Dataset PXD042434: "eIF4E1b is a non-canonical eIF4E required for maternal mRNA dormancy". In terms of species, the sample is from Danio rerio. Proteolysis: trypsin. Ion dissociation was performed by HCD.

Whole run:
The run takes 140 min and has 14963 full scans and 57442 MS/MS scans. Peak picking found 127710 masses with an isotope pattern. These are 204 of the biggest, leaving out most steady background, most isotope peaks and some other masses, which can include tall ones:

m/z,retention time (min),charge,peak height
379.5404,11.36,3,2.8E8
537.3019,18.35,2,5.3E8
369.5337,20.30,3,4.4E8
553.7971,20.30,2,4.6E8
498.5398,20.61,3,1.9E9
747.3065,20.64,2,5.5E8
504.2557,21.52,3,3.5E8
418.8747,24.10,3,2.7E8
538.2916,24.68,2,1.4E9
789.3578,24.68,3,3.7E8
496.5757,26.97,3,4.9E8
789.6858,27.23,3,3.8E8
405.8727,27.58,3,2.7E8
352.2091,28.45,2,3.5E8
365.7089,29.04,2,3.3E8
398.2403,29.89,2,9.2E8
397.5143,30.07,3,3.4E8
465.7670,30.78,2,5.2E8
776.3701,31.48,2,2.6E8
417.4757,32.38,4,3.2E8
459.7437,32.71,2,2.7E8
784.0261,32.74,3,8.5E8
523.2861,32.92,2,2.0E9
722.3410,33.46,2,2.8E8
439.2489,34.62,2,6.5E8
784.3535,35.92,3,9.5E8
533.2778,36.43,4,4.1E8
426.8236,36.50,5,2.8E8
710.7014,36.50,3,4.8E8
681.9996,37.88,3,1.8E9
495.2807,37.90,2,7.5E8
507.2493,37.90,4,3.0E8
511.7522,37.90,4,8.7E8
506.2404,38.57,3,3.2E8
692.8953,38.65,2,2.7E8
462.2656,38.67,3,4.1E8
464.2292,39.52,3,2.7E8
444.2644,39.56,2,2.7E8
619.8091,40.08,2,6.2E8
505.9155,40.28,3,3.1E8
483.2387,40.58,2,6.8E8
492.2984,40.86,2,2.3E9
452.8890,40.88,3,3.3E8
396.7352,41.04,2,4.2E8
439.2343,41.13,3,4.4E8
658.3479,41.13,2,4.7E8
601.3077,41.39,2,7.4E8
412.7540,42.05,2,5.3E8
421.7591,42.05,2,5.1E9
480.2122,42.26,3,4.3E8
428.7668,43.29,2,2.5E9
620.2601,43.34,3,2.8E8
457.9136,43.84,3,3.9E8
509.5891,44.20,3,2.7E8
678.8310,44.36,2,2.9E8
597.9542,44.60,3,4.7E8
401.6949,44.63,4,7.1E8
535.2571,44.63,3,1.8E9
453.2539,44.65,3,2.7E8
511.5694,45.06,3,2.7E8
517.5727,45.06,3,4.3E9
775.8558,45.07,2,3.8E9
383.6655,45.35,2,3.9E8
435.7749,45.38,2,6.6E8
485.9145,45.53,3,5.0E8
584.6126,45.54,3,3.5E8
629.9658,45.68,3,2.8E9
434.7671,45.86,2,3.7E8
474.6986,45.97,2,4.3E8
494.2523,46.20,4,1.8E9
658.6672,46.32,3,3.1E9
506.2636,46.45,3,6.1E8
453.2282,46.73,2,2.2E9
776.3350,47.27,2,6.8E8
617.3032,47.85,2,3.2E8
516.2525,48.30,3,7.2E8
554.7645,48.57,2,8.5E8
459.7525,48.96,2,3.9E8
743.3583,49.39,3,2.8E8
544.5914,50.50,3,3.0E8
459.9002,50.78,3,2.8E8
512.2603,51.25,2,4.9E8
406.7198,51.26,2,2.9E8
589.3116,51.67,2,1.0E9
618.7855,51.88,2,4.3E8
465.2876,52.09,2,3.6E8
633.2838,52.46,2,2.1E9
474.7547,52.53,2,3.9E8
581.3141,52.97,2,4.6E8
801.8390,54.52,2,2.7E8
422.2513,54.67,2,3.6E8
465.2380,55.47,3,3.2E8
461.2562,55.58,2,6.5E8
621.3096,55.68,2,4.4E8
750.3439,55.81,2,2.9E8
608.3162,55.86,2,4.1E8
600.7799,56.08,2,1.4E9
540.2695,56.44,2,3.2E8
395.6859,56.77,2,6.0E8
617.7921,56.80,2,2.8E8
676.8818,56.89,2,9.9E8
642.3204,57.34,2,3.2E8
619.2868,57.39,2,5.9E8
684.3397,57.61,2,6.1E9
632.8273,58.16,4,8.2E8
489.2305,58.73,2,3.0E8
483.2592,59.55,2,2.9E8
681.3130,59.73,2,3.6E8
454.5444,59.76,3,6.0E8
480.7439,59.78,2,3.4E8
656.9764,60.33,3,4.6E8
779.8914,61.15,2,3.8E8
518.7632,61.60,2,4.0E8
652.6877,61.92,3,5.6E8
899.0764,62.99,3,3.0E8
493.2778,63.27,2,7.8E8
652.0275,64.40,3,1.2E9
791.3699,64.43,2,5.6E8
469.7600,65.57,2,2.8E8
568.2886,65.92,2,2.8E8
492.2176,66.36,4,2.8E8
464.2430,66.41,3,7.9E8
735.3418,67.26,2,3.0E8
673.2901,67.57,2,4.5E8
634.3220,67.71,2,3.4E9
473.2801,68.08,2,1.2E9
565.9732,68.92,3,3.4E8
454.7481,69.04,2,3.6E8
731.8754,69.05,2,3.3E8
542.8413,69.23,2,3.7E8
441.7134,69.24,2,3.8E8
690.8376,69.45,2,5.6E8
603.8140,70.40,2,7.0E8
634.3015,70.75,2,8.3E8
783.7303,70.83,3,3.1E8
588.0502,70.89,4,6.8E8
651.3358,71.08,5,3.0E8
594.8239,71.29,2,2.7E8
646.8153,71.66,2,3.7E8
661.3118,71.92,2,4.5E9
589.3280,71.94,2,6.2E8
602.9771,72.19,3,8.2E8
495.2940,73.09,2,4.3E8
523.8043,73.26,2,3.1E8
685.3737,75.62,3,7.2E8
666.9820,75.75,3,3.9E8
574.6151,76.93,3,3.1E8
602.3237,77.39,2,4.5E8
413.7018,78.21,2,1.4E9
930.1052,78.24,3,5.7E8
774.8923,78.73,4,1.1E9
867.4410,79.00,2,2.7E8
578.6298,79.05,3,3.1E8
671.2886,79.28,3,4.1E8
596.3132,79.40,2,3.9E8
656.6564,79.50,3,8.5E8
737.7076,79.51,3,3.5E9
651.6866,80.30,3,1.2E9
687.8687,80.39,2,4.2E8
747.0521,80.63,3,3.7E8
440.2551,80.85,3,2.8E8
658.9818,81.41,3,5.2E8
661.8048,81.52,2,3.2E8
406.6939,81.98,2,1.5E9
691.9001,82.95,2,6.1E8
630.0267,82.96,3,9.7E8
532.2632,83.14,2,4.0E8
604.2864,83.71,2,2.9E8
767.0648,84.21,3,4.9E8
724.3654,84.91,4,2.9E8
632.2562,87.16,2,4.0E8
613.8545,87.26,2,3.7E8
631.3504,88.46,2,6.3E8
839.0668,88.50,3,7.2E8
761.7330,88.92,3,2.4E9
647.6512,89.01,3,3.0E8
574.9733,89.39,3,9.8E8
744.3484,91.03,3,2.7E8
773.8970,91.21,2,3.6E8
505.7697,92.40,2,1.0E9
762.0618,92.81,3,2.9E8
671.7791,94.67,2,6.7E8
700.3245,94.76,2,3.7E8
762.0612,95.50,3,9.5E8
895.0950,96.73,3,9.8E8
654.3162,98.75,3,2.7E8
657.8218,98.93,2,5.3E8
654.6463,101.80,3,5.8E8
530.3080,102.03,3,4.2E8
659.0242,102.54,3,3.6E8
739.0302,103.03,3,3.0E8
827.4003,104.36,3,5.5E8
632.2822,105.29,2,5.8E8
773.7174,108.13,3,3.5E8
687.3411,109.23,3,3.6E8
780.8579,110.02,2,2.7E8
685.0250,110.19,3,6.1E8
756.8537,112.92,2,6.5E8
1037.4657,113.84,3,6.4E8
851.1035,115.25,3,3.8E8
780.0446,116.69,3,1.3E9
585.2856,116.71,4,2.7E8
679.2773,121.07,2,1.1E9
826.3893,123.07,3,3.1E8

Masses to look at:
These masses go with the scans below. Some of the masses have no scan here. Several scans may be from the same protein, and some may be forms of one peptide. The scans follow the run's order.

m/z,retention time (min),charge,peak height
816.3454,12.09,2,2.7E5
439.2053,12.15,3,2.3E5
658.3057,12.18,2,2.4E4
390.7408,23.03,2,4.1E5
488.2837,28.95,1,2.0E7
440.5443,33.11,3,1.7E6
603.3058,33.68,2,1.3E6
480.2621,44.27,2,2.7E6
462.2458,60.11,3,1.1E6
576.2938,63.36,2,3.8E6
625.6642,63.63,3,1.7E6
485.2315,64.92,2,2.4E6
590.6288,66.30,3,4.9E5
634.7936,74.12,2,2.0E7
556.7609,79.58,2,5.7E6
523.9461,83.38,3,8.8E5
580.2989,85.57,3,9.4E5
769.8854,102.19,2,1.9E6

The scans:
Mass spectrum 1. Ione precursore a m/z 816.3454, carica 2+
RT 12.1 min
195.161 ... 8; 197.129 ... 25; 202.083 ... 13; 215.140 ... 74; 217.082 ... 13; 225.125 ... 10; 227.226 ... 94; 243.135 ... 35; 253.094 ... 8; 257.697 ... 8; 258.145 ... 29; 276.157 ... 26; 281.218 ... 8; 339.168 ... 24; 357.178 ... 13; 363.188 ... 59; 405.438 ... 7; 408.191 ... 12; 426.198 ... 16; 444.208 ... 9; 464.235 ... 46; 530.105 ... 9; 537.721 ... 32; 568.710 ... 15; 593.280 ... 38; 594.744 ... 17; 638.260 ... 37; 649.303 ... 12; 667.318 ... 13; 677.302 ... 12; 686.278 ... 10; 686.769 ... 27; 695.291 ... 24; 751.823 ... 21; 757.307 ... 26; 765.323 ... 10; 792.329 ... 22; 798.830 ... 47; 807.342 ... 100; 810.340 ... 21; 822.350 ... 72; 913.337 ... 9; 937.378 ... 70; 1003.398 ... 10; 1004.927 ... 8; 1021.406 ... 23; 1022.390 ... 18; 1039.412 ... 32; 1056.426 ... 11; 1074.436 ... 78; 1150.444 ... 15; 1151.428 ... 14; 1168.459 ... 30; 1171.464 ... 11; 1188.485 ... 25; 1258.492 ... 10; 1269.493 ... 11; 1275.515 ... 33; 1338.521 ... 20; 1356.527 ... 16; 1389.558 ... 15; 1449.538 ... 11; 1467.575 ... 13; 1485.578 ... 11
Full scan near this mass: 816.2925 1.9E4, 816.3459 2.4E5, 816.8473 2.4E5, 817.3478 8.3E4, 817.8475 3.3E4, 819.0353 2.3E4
Ranking:
  ELNSNHDGGDETSEK (0.99)
Source protein: SET nuclear proto-oncogene a (seta, Q7ZUY0)
Peak annotations: 807.342 precursor-H2O++; 1074.436 y10; 215.140 a2; 822.350 y8; 937.378 y9; 363.188 y3; 464.235 y4; 593.280 y5; 638.260 y12++; 243.135 b2; 1275.515 y12; 537.721 y10++; 1039.412 b10; 1168.459 b11; 258.145 y2-H2O; 686.769 y13-NH3++; 276.157 y2; 1188.485 y11; 339.168 b3-H2O; 1021.406 b10-H2O; 792.329 b7-H2O; 751.823 y14++; 810.340 b7; 1338.521 b13-H2O; 1022.390 b10-NH3; 594.744 y11++; 426.198 b4-H2O; 1356.527 b13; 1389.558 y13; 1150.444 b11-H2O; 1151.428 b11-NH3; 217.082 int SE; 357.178 b3; 202.083 int NS; 1467.575 b14-H2O; 677.302 b6-H2O; 1269.493 b12; 1056.426 y10-H2O; 1485.578 b14; 1171.464 y11-NH3; 225.125 b2-H2O; 1258.492 y12-NH3; 686.278 y13-H2O++; 765.323 y7; 444.208 b4; 253.094 int HD

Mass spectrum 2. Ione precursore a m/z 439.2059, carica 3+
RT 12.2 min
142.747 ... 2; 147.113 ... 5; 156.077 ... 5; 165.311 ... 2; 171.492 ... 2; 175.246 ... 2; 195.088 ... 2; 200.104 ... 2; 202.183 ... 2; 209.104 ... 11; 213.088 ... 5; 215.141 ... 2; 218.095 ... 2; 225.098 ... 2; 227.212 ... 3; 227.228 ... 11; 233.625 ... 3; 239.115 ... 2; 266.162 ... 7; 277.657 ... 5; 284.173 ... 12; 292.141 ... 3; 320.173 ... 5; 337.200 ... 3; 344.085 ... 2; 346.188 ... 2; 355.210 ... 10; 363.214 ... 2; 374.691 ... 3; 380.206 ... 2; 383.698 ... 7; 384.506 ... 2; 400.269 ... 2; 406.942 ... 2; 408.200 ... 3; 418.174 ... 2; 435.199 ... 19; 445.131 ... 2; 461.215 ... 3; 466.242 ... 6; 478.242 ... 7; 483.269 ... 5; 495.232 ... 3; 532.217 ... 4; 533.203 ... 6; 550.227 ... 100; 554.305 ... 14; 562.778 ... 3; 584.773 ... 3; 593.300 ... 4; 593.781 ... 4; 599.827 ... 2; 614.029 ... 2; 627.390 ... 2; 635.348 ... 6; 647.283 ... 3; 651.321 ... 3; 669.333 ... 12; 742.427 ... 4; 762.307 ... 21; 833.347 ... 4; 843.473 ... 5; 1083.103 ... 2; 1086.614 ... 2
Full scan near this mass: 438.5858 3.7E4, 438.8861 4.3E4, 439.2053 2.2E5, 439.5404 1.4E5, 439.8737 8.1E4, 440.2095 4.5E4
Ranking:
  RYDDPDAQAHK (0.99)
Source protein: Heat shock 70 kDa protein 14 (hspa14, Q5RGE6)
Peak annotations: 550.227 b4; 762.307 b6; 435.199 b3; 554.305 y5; 284.173 y2; 669.333 y6; 209.104 int AH; 355.210 y3; 383.698 y7++; 266.162 y2-H2O; 466.242 y4-NH3; 533.203 b4-NH3; 483.269 y4; 213.088 int DP; 147.113 y1; 320.173 b2; 277.657 y5++; 833.347 b7; 532.217 b4-H2O; 374.691 y7-H2O++; 651.321 y6-H2O; 647.283 b5; 337.200 y3-H2O; 233.625 y4-NH3++; 408.200 int AQAH; 200.104 int AQ; 418.174 b3-NH3

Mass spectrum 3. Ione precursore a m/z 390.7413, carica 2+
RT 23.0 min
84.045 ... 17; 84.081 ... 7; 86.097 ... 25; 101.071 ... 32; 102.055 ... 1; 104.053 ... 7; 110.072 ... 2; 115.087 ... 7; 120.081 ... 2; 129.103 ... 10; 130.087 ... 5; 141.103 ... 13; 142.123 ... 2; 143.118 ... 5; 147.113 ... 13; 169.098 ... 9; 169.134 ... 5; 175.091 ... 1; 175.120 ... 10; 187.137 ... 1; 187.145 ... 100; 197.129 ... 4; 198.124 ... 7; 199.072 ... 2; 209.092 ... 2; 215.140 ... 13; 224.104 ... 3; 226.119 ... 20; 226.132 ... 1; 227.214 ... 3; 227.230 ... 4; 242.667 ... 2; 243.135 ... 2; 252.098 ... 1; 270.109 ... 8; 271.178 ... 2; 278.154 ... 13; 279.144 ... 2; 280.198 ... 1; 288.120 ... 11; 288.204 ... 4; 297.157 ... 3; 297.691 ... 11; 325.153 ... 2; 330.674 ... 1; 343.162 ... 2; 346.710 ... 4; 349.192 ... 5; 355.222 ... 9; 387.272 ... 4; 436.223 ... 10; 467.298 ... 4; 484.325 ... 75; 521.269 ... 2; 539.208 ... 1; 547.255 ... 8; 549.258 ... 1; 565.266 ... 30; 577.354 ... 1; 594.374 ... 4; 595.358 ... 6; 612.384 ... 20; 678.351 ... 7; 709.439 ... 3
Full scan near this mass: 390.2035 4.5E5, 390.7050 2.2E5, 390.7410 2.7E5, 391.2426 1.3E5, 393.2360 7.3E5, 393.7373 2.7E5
Ranking:
  APQPVIR (0.99)
Source protein: Proteasome (Prosome, macropain) assembly Chaperone 3 (psmg3, Q6DGH7)
Peak annotations: 484.325 y4; 101.071 imm. Q; 86.097 imm. L/I; 612.384 y5; 84.045 imm. Q-NH3; 141.103 a2; 175.120 y1; 355.222 y6++; 169.098 b2; 595.358 y5-NH3; 387.272 y3; 467.298 y4-NH3; 288.204 y2; 346.710 y6-NH3++; 297.157 b3; 709.439 y6; 242.667 y4++; 271.178 y2-NH3; 279.144 b3-H2O
Probable co-eluting peptide: TLESAMK [z=2] - 147.113 y1; 215.140 b2; 278.154 y2; 349.192 y3; 436.223 y4; 565.266 y5; 678.351 y6

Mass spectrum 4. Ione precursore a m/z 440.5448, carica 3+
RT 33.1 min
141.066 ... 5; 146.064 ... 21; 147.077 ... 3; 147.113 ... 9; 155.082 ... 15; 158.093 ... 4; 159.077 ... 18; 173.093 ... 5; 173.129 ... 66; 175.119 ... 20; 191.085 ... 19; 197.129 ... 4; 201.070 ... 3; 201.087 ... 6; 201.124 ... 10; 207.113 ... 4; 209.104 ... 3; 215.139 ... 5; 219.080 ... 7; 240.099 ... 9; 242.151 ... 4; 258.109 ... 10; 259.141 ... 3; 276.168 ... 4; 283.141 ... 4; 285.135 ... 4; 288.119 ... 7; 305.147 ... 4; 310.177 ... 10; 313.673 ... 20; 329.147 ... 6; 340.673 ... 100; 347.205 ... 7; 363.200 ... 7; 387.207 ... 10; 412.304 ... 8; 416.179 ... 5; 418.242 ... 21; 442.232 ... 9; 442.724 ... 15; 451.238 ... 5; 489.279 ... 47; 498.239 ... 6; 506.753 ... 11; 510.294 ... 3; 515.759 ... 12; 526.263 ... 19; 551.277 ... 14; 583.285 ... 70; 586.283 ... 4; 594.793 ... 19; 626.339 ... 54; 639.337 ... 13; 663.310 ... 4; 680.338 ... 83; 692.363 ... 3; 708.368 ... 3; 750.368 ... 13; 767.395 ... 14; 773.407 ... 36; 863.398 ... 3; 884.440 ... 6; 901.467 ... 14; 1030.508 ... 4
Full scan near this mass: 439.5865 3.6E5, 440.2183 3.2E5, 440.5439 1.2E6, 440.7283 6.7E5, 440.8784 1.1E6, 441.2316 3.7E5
Ranking:
  MSAEQFHAAATR (0.99)
Source protein: MICOS complex subunit mic25a (chchd6a, Q63ZW2)
Peak annotations: 626.339 y6; 489.279 y5; 773.407 y7; 418.242 y4; 175.119 y1; 313.673 y6++; 191.085 a2; 594.793 y11++; 442.724 y8-NH3++; 901.467 y8; 551.277 y10++; 515.759 y9++; 506.753 y9-H2O++; 387.207 y7++; 442.232 y8-H2O++; 347.205 y3; 219.080 b2; 288.119 int SAE; 329.147 int AEQ; 884.440 y8-NH3; 451.238 y8++; 416.179 b7++; 276.168 y2; 1030.508 y9; 586.283 y11-NH3++; 158.093 y1-NH3; 201.070 b2-H2O; 259.141 y2-NH3

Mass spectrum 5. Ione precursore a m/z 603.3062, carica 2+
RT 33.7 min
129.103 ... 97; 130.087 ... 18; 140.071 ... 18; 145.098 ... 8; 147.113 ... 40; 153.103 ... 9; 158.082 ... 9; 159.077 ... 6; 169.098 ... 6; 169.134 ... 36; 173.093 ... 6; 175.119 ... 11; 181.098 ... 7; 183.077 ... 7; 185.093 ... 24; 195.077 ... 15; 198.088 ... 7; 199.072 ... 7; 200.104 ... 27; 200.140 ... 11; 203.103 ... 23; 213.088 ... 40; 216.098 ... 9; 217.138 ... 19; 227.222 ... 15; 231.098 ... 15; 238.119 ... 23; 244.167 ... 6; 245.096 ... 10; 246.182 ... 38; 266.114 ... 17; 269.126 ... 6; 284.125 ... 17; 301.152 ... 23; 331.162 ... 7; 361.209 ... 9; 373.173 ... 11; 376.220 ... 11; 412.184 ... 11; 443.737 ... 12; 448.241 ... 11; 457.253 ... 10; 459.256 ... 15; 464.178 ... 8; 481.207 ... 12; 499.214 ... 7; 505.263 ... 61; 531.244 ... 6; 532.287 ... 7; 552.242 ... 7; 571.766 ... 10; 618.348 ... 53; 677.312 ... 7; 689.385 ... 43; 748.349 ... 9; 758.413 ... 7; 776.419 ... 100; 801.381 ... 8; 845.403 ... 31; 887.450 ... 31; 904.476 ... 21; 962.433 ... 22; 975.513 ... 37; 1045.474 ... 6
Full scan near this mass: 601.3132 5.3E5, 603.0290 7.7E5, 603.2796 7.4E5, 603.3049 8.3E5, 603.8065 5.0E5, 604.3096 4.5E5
Ranking:
  ETAQSALGSDVK (0.99)
Source protein: Heat shock 70 kDa protein 14 (hspa14, Q5RGE6)
Peak annotations: 776.419 y8; 129.103 y1-H2O; 505.263 y5; 618.348 y6; 689.385 y7; 147.113 y1; 213.088 b2-H2O; 246.182 y2; 975.513 y10; 887.450 y9-NH3; 845.403 b9; 200.104 int AQ; 301.152 int TAQ; 203.103 a2; 904.476 y9; 130.087 y1-NH3; 284.125 b3-H2O; 231.098 b2; 443.737 y9-H2O++; 373.173 int LGSD; 448.241 y4; 412.184 b4-H2O; 361.209 y3; 216.098 int QS; 145.098 int TA-CO; 758.413 y8-H2O; 499.214 b5-H2O; 198.088 int QS-H2O; 173.093 int TA; 159.077 int SA

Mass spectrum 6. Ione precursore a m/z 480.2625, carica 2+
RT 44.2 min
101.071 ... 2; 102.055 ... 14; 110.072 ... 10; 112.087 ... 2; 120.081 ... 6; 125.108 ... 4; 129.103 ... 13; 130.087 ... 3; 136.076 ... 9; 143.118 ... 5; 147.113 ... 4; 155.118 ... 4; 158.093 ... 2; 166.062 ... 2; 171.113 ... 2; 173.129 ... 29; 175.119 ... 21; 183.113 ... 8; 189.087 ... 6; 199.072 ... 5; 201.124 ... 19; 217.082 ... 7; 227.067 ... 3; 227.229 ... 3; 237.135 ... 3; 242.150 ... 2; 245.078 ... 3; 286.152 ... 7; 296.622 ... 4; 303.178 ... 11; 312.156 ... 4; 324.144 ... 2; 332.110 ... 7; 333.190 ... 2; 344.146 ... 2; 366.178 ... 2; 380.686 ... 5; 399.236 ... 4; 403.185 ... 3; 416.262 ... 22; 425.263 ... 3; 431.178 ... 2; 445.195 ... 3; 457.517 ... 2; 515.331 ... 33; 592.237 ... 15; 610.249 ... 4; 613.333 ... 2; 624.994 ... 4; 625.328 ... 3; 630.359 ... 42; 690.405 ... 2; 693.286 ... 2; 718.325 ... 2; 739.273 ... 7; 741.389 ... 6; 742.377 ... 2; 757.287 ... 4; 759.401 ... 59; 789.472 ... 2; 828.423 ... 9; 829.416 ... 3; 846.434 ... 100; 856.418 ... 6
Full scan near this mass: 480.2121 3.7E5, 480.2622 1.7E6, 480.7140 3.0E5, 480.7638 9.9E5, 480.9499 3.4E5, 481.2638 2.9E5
Ranking:
  LSEDVLQR (0.99)
Source protein: MICOS complex subunit mic25a (chchd6a, Q63ZW2)
Peak annotations: 846.434 y7; 759.401 y6; 630.359 y5; 515.331 y4; 173.129 a2; 416.262 y3; 175.119 y1; 201.124 b2; 102.055 imm. E; 303.178 y2; 828.423 y7-H2O; 183.113 b2-H2O; 332.110 int SED; 217.082 int SE; 286.152 y2-NH3; 741.389 y6-H2O; 189.087 int SE-CO; 199.072 int SE-H2O; 399.236 y3-NH3; 312.156 b3-H2O; 445.195 b4; 245.078 int ED; 227.067 int ED-H2O; 158.093 y1-NH3; 431.178 int SEDV; 101.071 imm. Q; 344.146 int EDV; 242.150 int LQ; 112.087 imm. R-NH3; 742.377 y6-NH3; 613.333 y5-NH3

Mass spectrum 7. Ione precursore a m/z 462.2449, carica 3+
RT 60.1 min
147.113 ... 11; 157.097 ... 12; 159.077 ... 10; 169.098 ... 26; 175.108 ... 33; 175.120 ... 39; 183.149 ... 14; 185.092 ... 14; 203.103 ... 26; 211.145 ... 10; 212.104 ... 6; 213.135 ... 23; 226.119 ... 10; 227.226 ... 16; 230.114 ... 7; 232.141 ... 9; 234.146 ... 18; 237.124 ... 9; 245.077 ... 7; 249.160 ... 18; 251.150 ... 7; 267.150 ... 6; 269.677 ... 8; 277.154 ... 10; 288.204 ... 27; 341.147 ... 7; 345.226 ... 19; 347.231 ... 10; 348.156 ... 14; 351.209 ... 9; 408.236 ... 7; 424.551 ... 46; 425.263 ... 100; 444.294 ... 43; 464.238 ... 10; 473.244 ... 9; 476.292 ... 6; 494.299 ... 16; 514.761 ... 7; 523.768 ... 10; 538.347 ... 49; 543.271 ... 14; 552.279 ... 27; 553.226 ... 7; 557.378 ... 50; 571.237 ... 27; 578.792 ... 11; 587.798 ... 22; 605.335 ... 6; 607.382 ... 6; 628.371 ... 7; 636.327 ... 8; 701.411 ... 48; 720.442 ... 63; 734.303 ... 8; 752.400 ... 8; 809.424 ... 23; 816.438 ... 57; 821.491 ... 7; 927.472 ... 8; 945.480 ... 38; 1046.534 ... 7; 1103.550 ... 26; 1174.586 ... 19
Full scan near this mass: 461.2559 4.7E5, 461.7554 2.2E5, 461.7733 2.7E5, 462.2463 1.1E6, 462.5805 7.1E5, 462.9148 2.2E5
Ranking:
  LPAGTEDYIHIR (0.99)
Source protein: Eukaryotic translation initiation factor 1 (eif1, Q7ZUI8)
Peak annotations: 425.263 y3; 816.438 y6; 538.347 y4; 701.411 y5; 424.551 y11+++; 175.120 y1; 945.480 y7; 288.204 y2; 552.279 y9++; 571.237 int PAGTED; 1103.550 y9; 169.098 int PA; 213.135 y3++; 587.798 y10++; 1174.586 y10; 249.160 int YI-CO; 183.149 a2; 543.271 y9-H2O++; 578.792 y10-H2O++; 277.154 int YI; 464.238 y7-H2O++; 523.768 y8++; 159.077 int GT; 211.145 b2; 226.119 int PAG; 351.209 y5++; 473.244 y7++; 636.327 y11++; 269.677 y4++; 927.472 y7-H2O; 251.150 int IH; 514.761 y8-H2O++; 230.114 int AGT; 1046.534 y8; 245.077 int ED; 408.236 y3-NH3; 212.104 int AGT-H2O
Probable co-eluting peptide: TTYLVLGR [z=2] - 203.103 b2; 232.141 y2; 345.226 y3; 444.294 y4; 557.378 y5; 720.442 y6; 821.491 y7

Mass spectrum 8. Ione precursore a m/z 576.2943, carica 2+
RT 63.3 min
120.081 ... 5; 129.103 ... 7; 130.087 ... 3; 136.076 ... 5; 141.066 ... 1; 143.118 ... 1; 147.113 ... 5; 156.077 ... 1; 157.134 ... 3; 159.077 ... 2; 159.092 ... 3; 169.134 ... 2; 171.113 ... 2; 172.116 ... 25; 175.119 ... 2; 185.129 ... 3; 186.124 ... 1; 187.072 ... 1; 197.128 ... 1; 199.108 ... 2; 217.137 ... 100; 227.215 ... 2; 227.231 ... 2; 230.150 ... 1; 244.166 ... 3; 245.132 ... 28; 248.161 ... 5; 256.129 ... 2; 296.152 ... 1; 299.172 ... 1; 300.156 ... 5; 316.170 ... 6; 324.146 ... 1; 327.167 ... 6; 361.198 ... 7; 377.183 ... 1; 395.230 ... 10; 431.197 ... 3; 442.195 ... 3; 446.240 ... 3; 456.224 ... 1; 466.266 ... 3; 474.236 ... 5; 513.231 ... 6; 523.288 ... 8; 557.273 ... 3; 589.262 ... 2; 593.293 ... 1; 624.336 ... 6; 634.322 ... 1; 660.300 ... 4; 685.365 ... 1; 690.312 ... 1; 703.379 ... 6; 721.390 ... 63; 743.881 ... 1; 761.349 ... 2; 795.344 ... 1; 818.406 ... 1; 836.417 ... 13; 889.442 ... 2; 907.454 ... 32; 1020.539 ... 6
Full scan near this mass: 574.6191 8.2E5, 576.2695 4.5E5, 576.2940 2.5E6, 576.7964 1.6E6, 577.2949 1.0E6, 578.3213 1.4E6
Ranking:
  MLADPTGAFTK (0.99)
Source protein: Peroxiredoxin-5 (prdx5, Q502C8)
Peak annotations: 217.137 a2; 721.390 y7; 907.454 y9; 245.132 b2; 836.417 y8; 395.230 y3; 523.288 y5; 129.103 y1-H2O; 361.198 y7++; 327.167 int PTGA; 624.336 y6; 316.170 b3; 1020.539 y10; 703.379 y7-H2O; 147.113 y1; 474.236 int PTGAF; 300.156 int LAD; 248.161 y2; 120.081 imm. F; 466.266 y4; 157.134 int LA-CO; 431.197 b4; 185.129 int LA; 130.087 y1-NH3; 889.442 y9-H2O; 199.108 int PT; 171.113 int PT-CO; 256.129 int PTG; 159.077 int TG; 377.183 int TGAF; 187.072 int AD; 818.406 y8-H2O; 141.066 int TG-H2O; 230.150 y2-H2O

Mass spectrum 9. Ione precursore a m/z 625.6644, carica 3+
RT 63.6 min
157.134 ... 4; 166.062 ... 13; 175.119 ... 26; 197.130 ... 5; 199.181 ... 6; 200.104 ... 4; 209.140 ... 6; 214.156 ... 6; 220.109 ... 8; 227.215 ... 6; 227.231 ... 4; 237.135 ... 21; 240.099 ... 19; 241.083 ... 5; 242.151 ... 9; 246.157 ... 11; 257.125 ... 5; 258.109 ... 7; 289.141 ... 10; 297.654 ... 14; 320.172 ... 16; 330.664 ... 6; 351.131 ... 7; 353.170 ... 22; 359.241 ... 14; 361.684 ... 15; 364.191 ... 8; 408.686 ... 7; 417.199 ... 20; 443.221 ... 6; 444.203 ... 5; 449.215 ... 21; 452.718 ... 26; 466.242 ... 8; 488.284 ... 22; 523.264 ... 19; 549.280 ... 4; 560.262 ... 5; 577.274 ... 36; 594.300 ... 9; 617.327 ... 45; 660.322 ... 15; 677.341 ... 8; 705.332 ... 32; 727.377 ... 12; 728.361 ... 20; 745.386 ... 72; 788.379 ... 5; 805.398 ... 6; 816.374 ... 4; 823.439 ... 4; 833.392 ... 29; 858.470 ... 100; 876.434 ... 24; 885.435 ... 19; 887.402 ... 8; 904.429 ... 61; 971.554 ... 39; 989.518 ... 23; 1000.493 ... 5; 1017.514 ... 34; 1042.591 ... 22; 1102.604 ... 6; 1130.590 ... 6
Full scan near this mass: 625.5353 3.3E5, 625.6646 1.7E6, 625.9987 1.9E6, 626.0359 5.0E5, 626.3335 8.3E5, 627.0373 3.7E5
Ranking:
  RYEQQQAIIQEELAR (0.99)
Source protein: MICOS complex subunit mic25a (chchd6a, Q63ZW2)
Peak annotations: 858.470 y7; 745.386 y6; 904.429 b7; 617.327 y5; 971.554 y8; 577.274 b4; 1017.514 b8; 705.332 b5; 833.392 b6; 452.718 b7++; 175.119 y1; 876.434 a7; 989.518 a8; 353.170 b5++; 1042.591 y9; 488.284 y4; 449.215 b3; 417.199 b6++; 728.361 y6-NH3; 240.099 int EQ-H2O; 320.172 b2; 359.241 y3; 727.377 y6-H2O; 246.157 y2; 289.141 b4++; 242.151 int IQ; 887.402 b7-NH3; 677.341 a5; 364.191 y6-H2O++; 408.686 b6-NH3++; 258.109 int EQ; 805.398 a6; 1102.604 a9; 214.156 int IQ-CO; 1130.590 b9; 257.125 int QQ; 444.203 b7-NH3++; 1000.493 b8-NH3; 200.104 int QA; 549.280 a4

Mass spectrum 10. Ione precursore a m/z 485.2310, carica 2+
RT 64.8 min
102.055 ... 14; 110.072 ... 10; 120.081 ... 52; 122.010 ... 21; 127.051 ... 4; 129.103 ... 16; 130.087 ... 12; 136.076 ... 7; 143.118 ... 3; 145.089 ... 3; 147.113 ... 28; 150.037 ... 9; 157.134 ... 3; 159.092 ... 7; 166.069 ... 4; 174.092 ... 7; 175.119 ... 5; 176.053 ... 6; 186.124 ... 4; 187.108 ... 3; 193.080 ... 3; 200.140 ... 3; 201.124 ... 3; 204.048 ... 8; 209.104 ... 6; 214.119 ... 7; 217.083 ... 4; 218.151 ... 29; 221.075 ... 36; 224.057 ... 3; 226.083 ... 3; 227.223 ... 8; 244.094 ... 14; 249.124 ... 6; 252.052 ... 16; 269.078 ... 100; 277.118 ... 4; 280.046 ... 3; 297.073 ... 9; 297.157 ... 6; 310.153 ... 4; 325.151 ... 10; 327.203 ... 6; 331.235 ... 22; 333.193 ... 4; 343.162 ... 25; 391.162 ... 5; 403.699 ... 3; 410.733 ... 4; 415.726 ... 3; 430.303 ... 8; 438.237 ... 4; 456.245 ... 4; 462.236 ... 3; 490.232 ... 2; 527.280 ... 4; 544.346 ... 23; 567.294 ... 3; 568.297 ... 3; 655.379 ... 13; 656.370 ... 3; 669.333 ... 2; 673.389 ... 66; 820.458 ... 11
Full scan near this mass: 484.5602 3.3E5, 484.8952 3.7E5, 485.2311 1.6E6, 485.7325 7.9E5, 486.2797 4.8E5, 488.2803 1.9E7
Ranking:
  C[+45.9877]FENVLAK (0.90)
Source protein: Glutathione S-transferase (gstp1.2, Q9DDU5)
Peak annotations: 269.078 a2; 673.389 y6; 120.081 imm. F; 218.151 y2; 147.113 y1; 343.162 int ENV; 544.346 y5; 331.235 y3; 122.010 a1; 129.103 y1-H2O; 244.094 int EN; 102.055 imm. E; 655.379 y6-H2O; 130.087 y1-NH3; 820.458 y7; 325.151 int ENV-H2O; 297.073 b2; 430.303 y4; 214.119 int NV; 327.203 int NVL; 249.124 int FE-CO; 391.162 int FEN; 456.245 int ENVL; 277.118 int FE; 186.124 int NV-CO; 410.733 y7++; 200.140 y2-H2O; 226.083 int EN-H2O; 201.124 y2-NH3; 490.232 int FENV

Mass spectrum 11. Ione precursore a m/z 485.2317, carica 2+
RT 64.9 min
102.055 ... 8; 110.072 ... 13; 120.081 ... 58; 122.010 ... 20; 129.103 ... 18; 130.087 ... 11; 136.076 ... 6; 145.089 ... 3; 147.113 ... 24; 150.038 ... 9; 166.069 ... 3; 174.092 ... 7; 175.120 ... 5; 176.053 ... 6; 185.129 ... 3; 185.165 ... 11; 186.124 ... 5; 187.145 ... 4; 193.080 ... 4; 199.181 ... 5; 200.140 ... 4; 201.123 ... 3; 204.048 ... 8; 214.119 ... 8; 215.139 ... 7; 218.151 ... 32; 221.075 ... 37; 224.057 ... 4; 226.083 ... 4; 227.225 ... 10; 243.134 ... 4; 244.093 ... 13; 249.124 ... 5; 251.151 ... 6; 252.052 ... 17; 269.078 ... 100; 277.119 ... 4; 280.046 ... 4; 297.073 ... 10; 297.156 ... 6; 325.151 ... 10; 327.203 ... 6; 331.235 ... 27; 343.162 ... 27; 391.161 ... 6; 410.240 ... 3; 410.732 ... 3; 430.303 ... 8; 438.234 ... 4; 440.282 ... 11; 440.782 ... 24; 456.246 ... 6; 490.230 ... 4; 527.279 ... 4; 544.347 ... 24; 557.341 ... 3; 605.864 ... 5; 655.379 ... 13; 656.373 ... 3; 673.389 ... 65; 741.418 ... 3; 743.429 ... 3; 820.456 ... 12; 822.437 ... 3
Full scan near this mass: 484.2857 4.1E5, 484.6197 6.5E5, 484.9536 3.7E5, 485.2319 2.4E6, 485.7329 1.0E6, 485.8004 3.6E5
The same precursor as scan 10 and at about the same time. The peaks in common include scan 10's y1, y2, y3, y4, y5, y6, y7 and y7++.
Ranking:
  C[+45.9877]FENVLAK (0.90)
Source protein: Glutathione S-transferase (gstp1.2, Q9DDU5)
Peak annotations: 269.078 a2; 673.389 y6; 120.081 imm. F; 218.151 y2; 343.162 int ENV; 331.235 y3; 544.347 y5; 147.113 y1; 122.010 a1; 129.103 y1-H2O; 244.093 int EN; 655.379 y6-H2O; 820.456 y7; 130.087 y1-NH3; 325.151 int ENV-H2O; 297.073 b2; 102.055 imm. E; 214.119 int NV; 430.303 y4; 456.246 int ENVL; 327.203 int NVL; 391.161 int FEN; 249.124 int FE-CO; 186.124 int NV-CO; 200.140 y2-H2O; 277.119 int FE; 226.083 int EN-H2O; 490.230 int FENV; 410.732 y7++; 201.123 y2-NH3; 185.129 int LA

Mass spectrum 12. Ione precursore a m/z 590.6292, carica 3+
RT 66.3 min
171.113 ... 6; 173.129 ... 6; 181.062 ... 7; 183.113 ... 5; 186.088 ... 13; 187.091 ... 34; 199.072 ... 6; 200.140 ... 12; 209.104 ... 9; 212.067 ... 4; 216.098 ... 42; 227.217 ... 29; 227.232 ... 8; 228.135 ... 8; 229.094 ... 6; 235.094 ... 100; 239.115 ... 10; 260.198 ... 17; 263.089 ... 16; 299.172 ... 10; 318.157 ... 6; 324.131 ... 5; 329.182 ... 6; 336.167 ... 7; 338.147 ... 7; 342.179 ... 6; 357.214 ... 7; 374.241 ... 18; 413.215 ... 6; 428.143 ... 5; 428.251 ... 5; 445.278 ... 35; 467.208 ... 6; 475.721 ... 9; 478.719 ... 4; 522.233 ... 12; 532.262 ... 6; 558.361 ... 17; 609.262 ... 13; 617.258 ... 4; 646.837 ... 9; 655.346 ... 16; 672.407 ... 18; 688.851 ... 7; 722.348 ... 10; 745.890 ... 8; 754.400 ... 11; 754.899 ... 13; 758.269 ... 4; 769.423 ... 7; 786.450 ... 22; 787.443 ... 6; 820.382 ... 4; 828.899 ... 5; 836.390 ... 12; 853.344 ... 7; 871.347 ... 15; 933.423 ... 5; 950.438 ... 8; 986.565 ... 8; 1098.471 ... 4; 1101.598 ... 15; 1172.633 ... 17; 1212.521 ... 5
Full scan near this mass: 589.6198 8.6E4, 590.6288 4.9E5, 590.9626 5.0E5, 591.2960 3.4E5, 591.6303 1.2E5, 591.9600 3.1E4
Ranking:
  LC[+45.9877]PTHADSLNNLANIK (0.90)
Source protein: UDP-N-acetylglucosamine--peptide N-acetylglucosaminyltransferase 110 kDa subunit (ogt.1, A0A0R4IVJ0)
Peak annotations: 235.094 a2; 445.278 y4; 786.450 y7; 672.407 y6; 374.241 y3; 1172.633 y11; 558.361 y5; 260.198 y2; 263.089 b2; 655.346 y12++; 1101.598 y10; 871.347 b8; 609.262 int PTHADS; 754.899 y14++ isotope; 186.088 int AN; 200.140 int LN-CO; 522.233 int PTHAD; 754.400 y14++; 239.115 int TH; 299.172 int NLA; 209.104 int HA; 646.837 y12-NH3++; 986.565 y9; 228.135 int LN; 745.890 y14-NH3++; 357.214 y3-NH3; 853.344 b8-H2O; 769.423 y7-NH3; 336.167 int PTH; 318.157 int PTH-H2O; 342.179 int LNN; 229.094 int NN; 413.215 int NNLA; 828.899 y15++; 1212.521 b11; 428.251 y4-NH3; 324.131 int HAD; 820.382 y15-NH3++; 1098.471 b10

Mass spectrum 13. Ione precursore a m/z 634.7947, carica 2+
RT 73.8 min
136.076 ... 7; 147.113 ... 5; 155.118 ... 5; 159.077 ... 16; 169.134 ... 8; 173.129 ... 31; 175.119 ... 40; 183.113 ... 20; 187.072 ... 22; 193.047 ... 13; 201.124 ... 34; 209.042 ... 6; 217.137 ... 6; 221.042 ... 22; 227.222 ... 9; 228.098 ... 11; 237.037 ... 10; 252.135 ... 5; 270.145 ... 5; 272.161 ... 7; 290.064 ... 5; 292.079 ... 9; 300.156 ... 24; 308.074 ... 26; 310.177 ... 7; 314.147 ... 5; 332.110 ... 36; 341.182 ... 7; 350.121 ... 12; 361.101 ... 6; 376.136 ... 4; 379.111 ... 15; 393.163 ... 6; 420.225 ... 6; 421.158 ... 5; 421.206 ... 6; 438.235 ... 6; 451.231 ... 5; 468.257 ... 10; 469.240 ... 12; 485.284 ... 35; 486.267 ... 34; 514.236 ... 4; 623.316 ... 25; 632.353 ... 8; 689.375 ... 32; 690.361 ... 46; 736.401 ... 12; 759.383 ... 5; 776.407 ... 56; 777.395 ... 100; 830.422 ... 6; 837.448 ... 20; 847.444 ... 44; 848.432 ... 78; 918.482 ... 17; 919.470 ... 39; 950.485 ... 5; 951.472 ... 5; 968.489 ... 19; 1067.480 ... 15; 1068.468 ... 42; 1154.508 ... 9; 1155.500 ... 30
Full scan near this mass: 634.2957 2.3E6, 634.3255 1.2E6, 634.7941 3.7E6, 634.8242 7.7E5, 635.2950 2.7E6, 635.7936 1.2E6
Ranking: not identified
Several fragments fit a peptide of similar m/z: DAIMTIGQQYK [z=2] - 147.113 y1; 187.072 b2; 300.156 b3; 310.177 y2; 438.235 y3; 623.316 y5; 736.401 y6; 837.448 y7; 968.489 y8

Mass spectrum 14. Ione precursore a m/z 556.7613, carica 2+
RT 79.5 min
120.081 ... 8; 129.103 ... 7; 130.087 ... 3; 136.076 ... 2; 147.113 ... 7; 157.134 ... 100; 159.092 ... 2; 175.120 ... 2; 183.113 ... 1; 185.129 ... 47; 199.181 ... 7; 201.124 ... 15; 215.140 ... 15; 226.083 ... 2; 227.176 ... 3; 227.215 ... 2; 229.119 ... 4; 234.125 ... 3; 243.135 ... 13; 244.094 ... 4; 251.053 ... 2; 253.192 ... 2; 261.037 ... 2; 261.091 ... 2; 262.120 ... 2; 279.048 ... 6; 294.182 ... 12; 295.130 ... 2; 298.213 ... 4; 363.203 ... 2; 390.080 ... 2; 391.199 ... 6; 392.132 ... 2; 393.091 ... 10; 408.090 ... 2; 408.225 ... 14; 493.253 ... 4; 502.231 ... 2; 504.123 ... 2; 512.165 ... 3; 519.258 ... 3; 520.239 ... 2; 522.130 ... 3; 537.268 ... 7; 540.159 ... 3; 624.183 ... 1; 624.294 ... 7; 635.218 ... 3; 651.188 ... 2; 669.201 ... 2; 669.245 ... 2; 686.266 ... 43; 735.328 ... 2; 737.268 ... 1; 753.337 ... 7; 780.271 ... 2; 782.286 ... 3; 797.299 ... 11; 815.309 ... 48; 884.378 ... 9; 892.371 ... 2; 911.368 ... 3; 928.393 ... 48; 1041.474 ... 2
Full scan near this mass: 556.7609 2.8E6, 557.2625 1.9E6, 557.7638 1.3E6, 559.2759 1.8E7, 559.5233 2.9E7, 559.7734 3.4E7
Ranking:
  ALLEC[+45.9877]ENFK (0.90)
Source protein: Glutathione S-transferase (gstp1.2, Q9DDU5)
Peak annotations: 157.134 a2; 928.393 y7; 815.309 y6; 185.129 b2; 686.266 y5; 215.140 int LE-CO; 408.225 y3; 243.135 int LE; 294.182 y2; 797.299 y6-H2O; 393.091 int C[+45.9877]EN; 120.081 imm. F; 147.113 y1; 199.181 int LL-CO; 537.268 y4; 129.103 y1-H2O; 391.199 y3-NH3; 279.048 int EC[+45.9877]; 298.213 b3; 244.094 int EN; 911.368 y7-NH3; 519.258 y4-H2O; 227.176 int LL; 540.159 int C[+45.9877]ENF; 130.087 y1-NH3; 522.130 int EC[+45.9877]EN; 234.125 int NF-CO; 392.132 int LEC[+45.9877]; 408.090 int EC[+45.9877]E; 262.120 int NF; 261.037 int EC[+45.9877]-H2O; 226.083 int EN-H2O; 251.053 int EC[+45.9877]-CO; 1041.474 y8; 520.239 y4-NH3; 669.245 y5-NH3; 390.080 int EC[+45.9877]E-H2O

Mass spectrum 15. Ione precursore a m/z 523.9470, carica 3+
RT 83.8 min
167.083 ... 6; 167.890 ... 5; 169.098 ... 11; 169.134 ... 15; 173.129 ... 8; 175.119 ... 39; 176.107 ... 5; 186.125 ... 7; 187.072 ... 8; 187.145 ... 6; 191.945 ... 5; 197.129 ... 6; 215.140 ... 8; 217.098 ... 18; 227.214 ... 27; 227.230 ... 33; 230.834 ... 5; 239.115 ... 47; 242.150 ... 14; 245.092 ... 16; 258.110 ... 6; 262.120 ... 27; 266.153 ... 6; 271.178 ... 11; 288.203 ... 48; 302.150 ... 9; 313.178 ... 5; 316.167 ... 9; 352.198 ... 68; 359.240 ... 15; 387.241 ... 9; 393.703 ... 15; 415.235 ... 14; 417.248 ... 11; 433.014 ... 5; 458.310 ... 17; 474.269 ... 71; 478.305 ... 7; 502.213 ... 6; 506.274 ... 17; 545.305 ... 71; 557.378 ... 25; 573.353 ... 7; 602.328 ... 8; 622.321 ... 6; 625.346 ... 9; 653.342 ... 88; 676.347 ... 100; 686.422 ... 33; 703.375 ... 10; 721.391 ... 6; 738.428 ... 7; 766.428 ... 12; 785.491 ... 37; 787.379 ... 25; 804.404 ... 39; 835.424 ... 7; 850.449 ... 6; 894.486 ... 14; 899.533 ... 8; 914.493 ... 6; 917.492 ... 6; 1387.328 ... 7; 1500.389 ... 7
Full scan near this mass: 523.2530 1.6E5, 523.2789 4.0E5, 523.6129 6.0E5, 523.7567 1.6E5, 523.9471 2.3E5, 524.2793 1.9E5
Ranking:
  THLPGFIQMAGELR (0.99)
Source protein: Peroxiredoxin-5 (prdx5, Q502C8)
Peak annotations: 676.347 y6; 653.342 b6; 474.269 y4; 545.305 y5; 352.198 b3; 288.203 y2; 239.115 b2; 804.404 y7; 175.119 y1; 787.379 y7-NH3; 506.274 b5; 393.703 y7-H2O++; 894.486 b8; 242.150 int IQ; 415.235 int LPGF; 766.428 b7; 271.178 y2-NH3; 417.248 y3; 302.150 int PGF; 625.346 a6; 187.072 int GE; 738.428 a7; 258.110 int AGE; 917.492 y8

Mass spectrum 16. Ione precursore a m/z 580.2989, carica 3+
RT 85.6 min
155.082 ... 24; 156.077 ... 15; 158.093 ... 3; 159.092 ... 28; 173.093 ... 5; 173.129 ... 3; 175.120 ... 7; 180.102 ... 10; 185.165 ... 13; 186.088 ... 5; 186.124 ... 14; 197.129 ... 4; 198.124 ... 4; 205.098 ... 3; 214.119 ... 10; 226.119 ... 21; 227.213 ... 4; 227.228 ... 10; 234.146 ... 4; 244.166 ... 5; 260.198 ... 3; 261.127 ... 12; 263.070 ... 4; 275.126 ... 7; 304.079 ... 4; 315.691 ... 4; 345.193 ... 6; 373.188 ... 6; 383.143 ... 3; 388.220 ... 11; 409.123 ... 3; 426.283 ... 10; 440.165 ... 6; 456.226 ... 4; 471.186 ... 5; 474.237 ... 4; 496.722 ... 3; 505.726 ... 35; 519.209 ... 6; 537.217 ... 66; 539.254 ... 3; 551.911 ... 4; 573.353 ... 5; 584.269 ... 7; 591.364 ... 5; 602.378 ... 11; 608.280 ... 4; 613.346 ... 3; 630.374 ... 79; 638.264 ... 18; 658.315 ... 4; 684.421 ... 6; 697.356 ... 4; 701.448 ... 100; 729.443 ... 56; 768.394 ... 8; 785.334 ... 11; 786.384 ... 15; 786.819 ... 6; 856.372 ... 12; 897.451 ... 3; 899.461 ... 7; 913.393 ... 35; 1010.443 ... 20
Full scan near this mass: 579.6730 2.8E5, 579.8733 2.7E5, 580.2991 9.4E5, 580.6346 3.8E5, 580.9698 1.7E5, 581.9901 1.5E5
Ranking:
  RGVLFGVPGAFTPGC[+45.9877]SK (0.90)
Source protein: Peroxiredoxin-5 (prdx5, Q502C8)
Peak annotations: 701.448 a7; 630.374 b6; 537.217 y5; 729.443 b7; 913.393 y9; 505.726 y10++; 155.082 int PG; 226.119 int PGA; 1010.443 y10; 638.264 y6; 856.372 y8; 785.334 y7; 602.378 a6; 426.283 b4; 373.188 int PGAF; 519.209 y5-H2O; 440.165 y4; 573.353 b5; 474.237 int PGAFT; 234.146 y2; 197.129 int VP; 315.691 b6++; 304.079 int PGC[+45.9877]; 383.143 y3; 205.098 int FG; 613.346 b6-NH3; 496.722 y10-H2O++

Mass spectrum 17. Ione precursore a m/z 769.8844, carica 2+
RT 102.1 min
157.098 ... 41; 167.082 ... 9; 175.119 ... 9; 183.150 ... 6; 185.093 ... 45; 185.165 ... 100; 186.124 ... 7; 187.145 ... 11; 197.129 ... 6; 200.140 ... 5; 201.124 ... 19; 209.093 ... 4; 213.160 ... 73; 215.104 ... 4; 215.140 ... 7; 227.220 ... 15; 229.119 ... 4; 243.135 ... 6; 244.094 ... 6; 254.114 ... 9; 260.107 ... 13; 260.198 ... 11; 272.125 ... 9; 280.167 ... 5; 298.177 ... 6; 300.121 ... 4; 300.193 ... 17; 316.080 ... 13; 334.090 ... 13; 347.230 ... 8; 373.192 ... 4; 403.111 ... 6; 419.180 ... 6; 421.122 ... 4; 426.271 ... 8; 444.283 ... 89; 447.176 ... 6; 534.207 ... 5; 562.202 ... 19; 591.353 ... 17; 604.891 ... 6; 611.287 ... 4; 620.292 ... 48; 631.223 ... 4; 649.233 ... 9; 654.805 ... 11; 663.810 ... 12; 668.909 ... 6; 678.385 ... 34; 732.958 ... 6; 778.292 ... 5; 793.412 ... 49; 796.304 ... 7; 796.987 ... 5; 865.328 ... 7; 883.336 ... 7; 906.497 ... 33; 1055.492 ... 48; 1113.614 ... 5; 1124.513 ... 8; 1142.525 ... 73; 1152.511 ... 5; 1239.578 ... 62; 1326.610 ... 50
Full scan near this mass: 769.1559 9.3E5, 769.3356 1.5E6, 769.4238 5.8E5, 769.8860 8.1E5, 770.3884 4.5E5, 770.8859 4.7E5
Ranking:
  VLSPSC[+45.9877]LDSFPSLK (0.90)
Source protein: Glutathione S-transferase (gstp1.2, Q9DDU5)
Peak annotations: 185.165 a2; 444.283 y4; 213.160 b2; 1142.525 y10; 1239.578 y11; 1326.610 y12; 793.412 y7; 620.292 y11++; 1055.492 y9; 185.093 int SP; 157.098 int SP-CO; 678.385 y6; 906.497 y8; 201.124 int LS; 562.202 int PSC[+45.9877]LD; 300.193 b3; 591.353 y5; 334.090 int PSC[+45.9877]; 316.080 int PSC[+45.9877]-H2O; 663.810 y12++; 654.805 y12-H2O++; 260.198 y2; 254.114 int SPS-H2O; 167.082 int SP-H2O; 649.233 int PSC[+45.9877]LDS; 272.125 int SPS; 426.271 y4-H2O; 1124.513 y10-H2O; 347.230 y3; 298.177 int LSP; 447.176 int PSC[+45.9877]L; 280.167 int LSP-H2O; 421.122 int SPSC[+45.9877]; 611.287 y11-H2O++; 229.119 int LD

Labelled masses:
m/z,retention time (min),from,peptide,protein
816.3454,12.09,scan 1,ELNSNHDGGDETSEK,seta
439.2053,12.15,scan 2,RYDDPDAQAHK,hspa14
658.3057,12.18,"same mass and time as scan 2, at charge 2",RYDDPDAQAHK,hspa14
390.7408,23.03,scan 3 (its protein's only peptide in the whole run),APQPVIR,psmg3 (rests on one peptide)
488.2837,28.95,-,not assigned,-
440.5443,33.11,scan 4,MSAEQFHAAATR,chchd6a
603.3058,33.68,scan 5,ETAQSALGSDVK,hspa14
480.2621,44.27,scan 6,LSEDVLQR,chchd6a
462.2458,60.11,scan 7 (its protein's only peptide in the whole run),LPAGTEDYIHIR,eif1 (rests on one peptide)
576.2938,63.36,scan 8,MLADPTGAFTK,prdx5
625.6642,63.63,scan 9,RYEQQQAIIQEELAR,chchd6a
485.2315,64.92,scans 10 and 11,C[+45.9877]FENVLAK,gstp1.2
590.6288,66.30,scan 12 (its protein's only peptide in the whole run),LC[+45.9877]PTHADSLNNLANIK,ogt.1 (rests on one peptide)
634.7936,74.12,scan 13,not assigned,-
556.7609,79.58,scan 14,ALLEC[+45.9877]ENFK,gstp1.2
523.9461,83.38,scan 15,THLPGFIQMAGELR,prdx5
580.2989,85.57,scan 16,RGVLFGVPGAFTPGC[+45.9877]SK,prdx5
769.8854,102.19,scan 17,VLSPSC[+45.9877]LDSFPSLK,gstp1.2

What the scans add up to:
- Scans 2 and 5: 2 peptides of Heat shock 70 kDa protein 14 (hspa14, Q5RGE6). These scans cover residues 74-84 and 126-137 of its 504 residues.
- Scans 4, 6 and 9: 3 peptides of MICOS complex subunit mic25a (chchd6a, Q63ZW2). These scans cover residues 29-36, 87-101 and 170-181 of its 239 residues.
- Scans 8, 15 and 16: 3 peptides of Peroxiredoxin-5 (prdx5, Q502C8). These scans cover residues 33-63 and 96-106 of its 162 residues.
- Scans 10, 11, 14 and 17: 3 peptides of Glutathione S-transferase (gstp1.2, Q9DDU5). These scans cover residues 129-136, 163-176 and 190-198 of its 208 residues.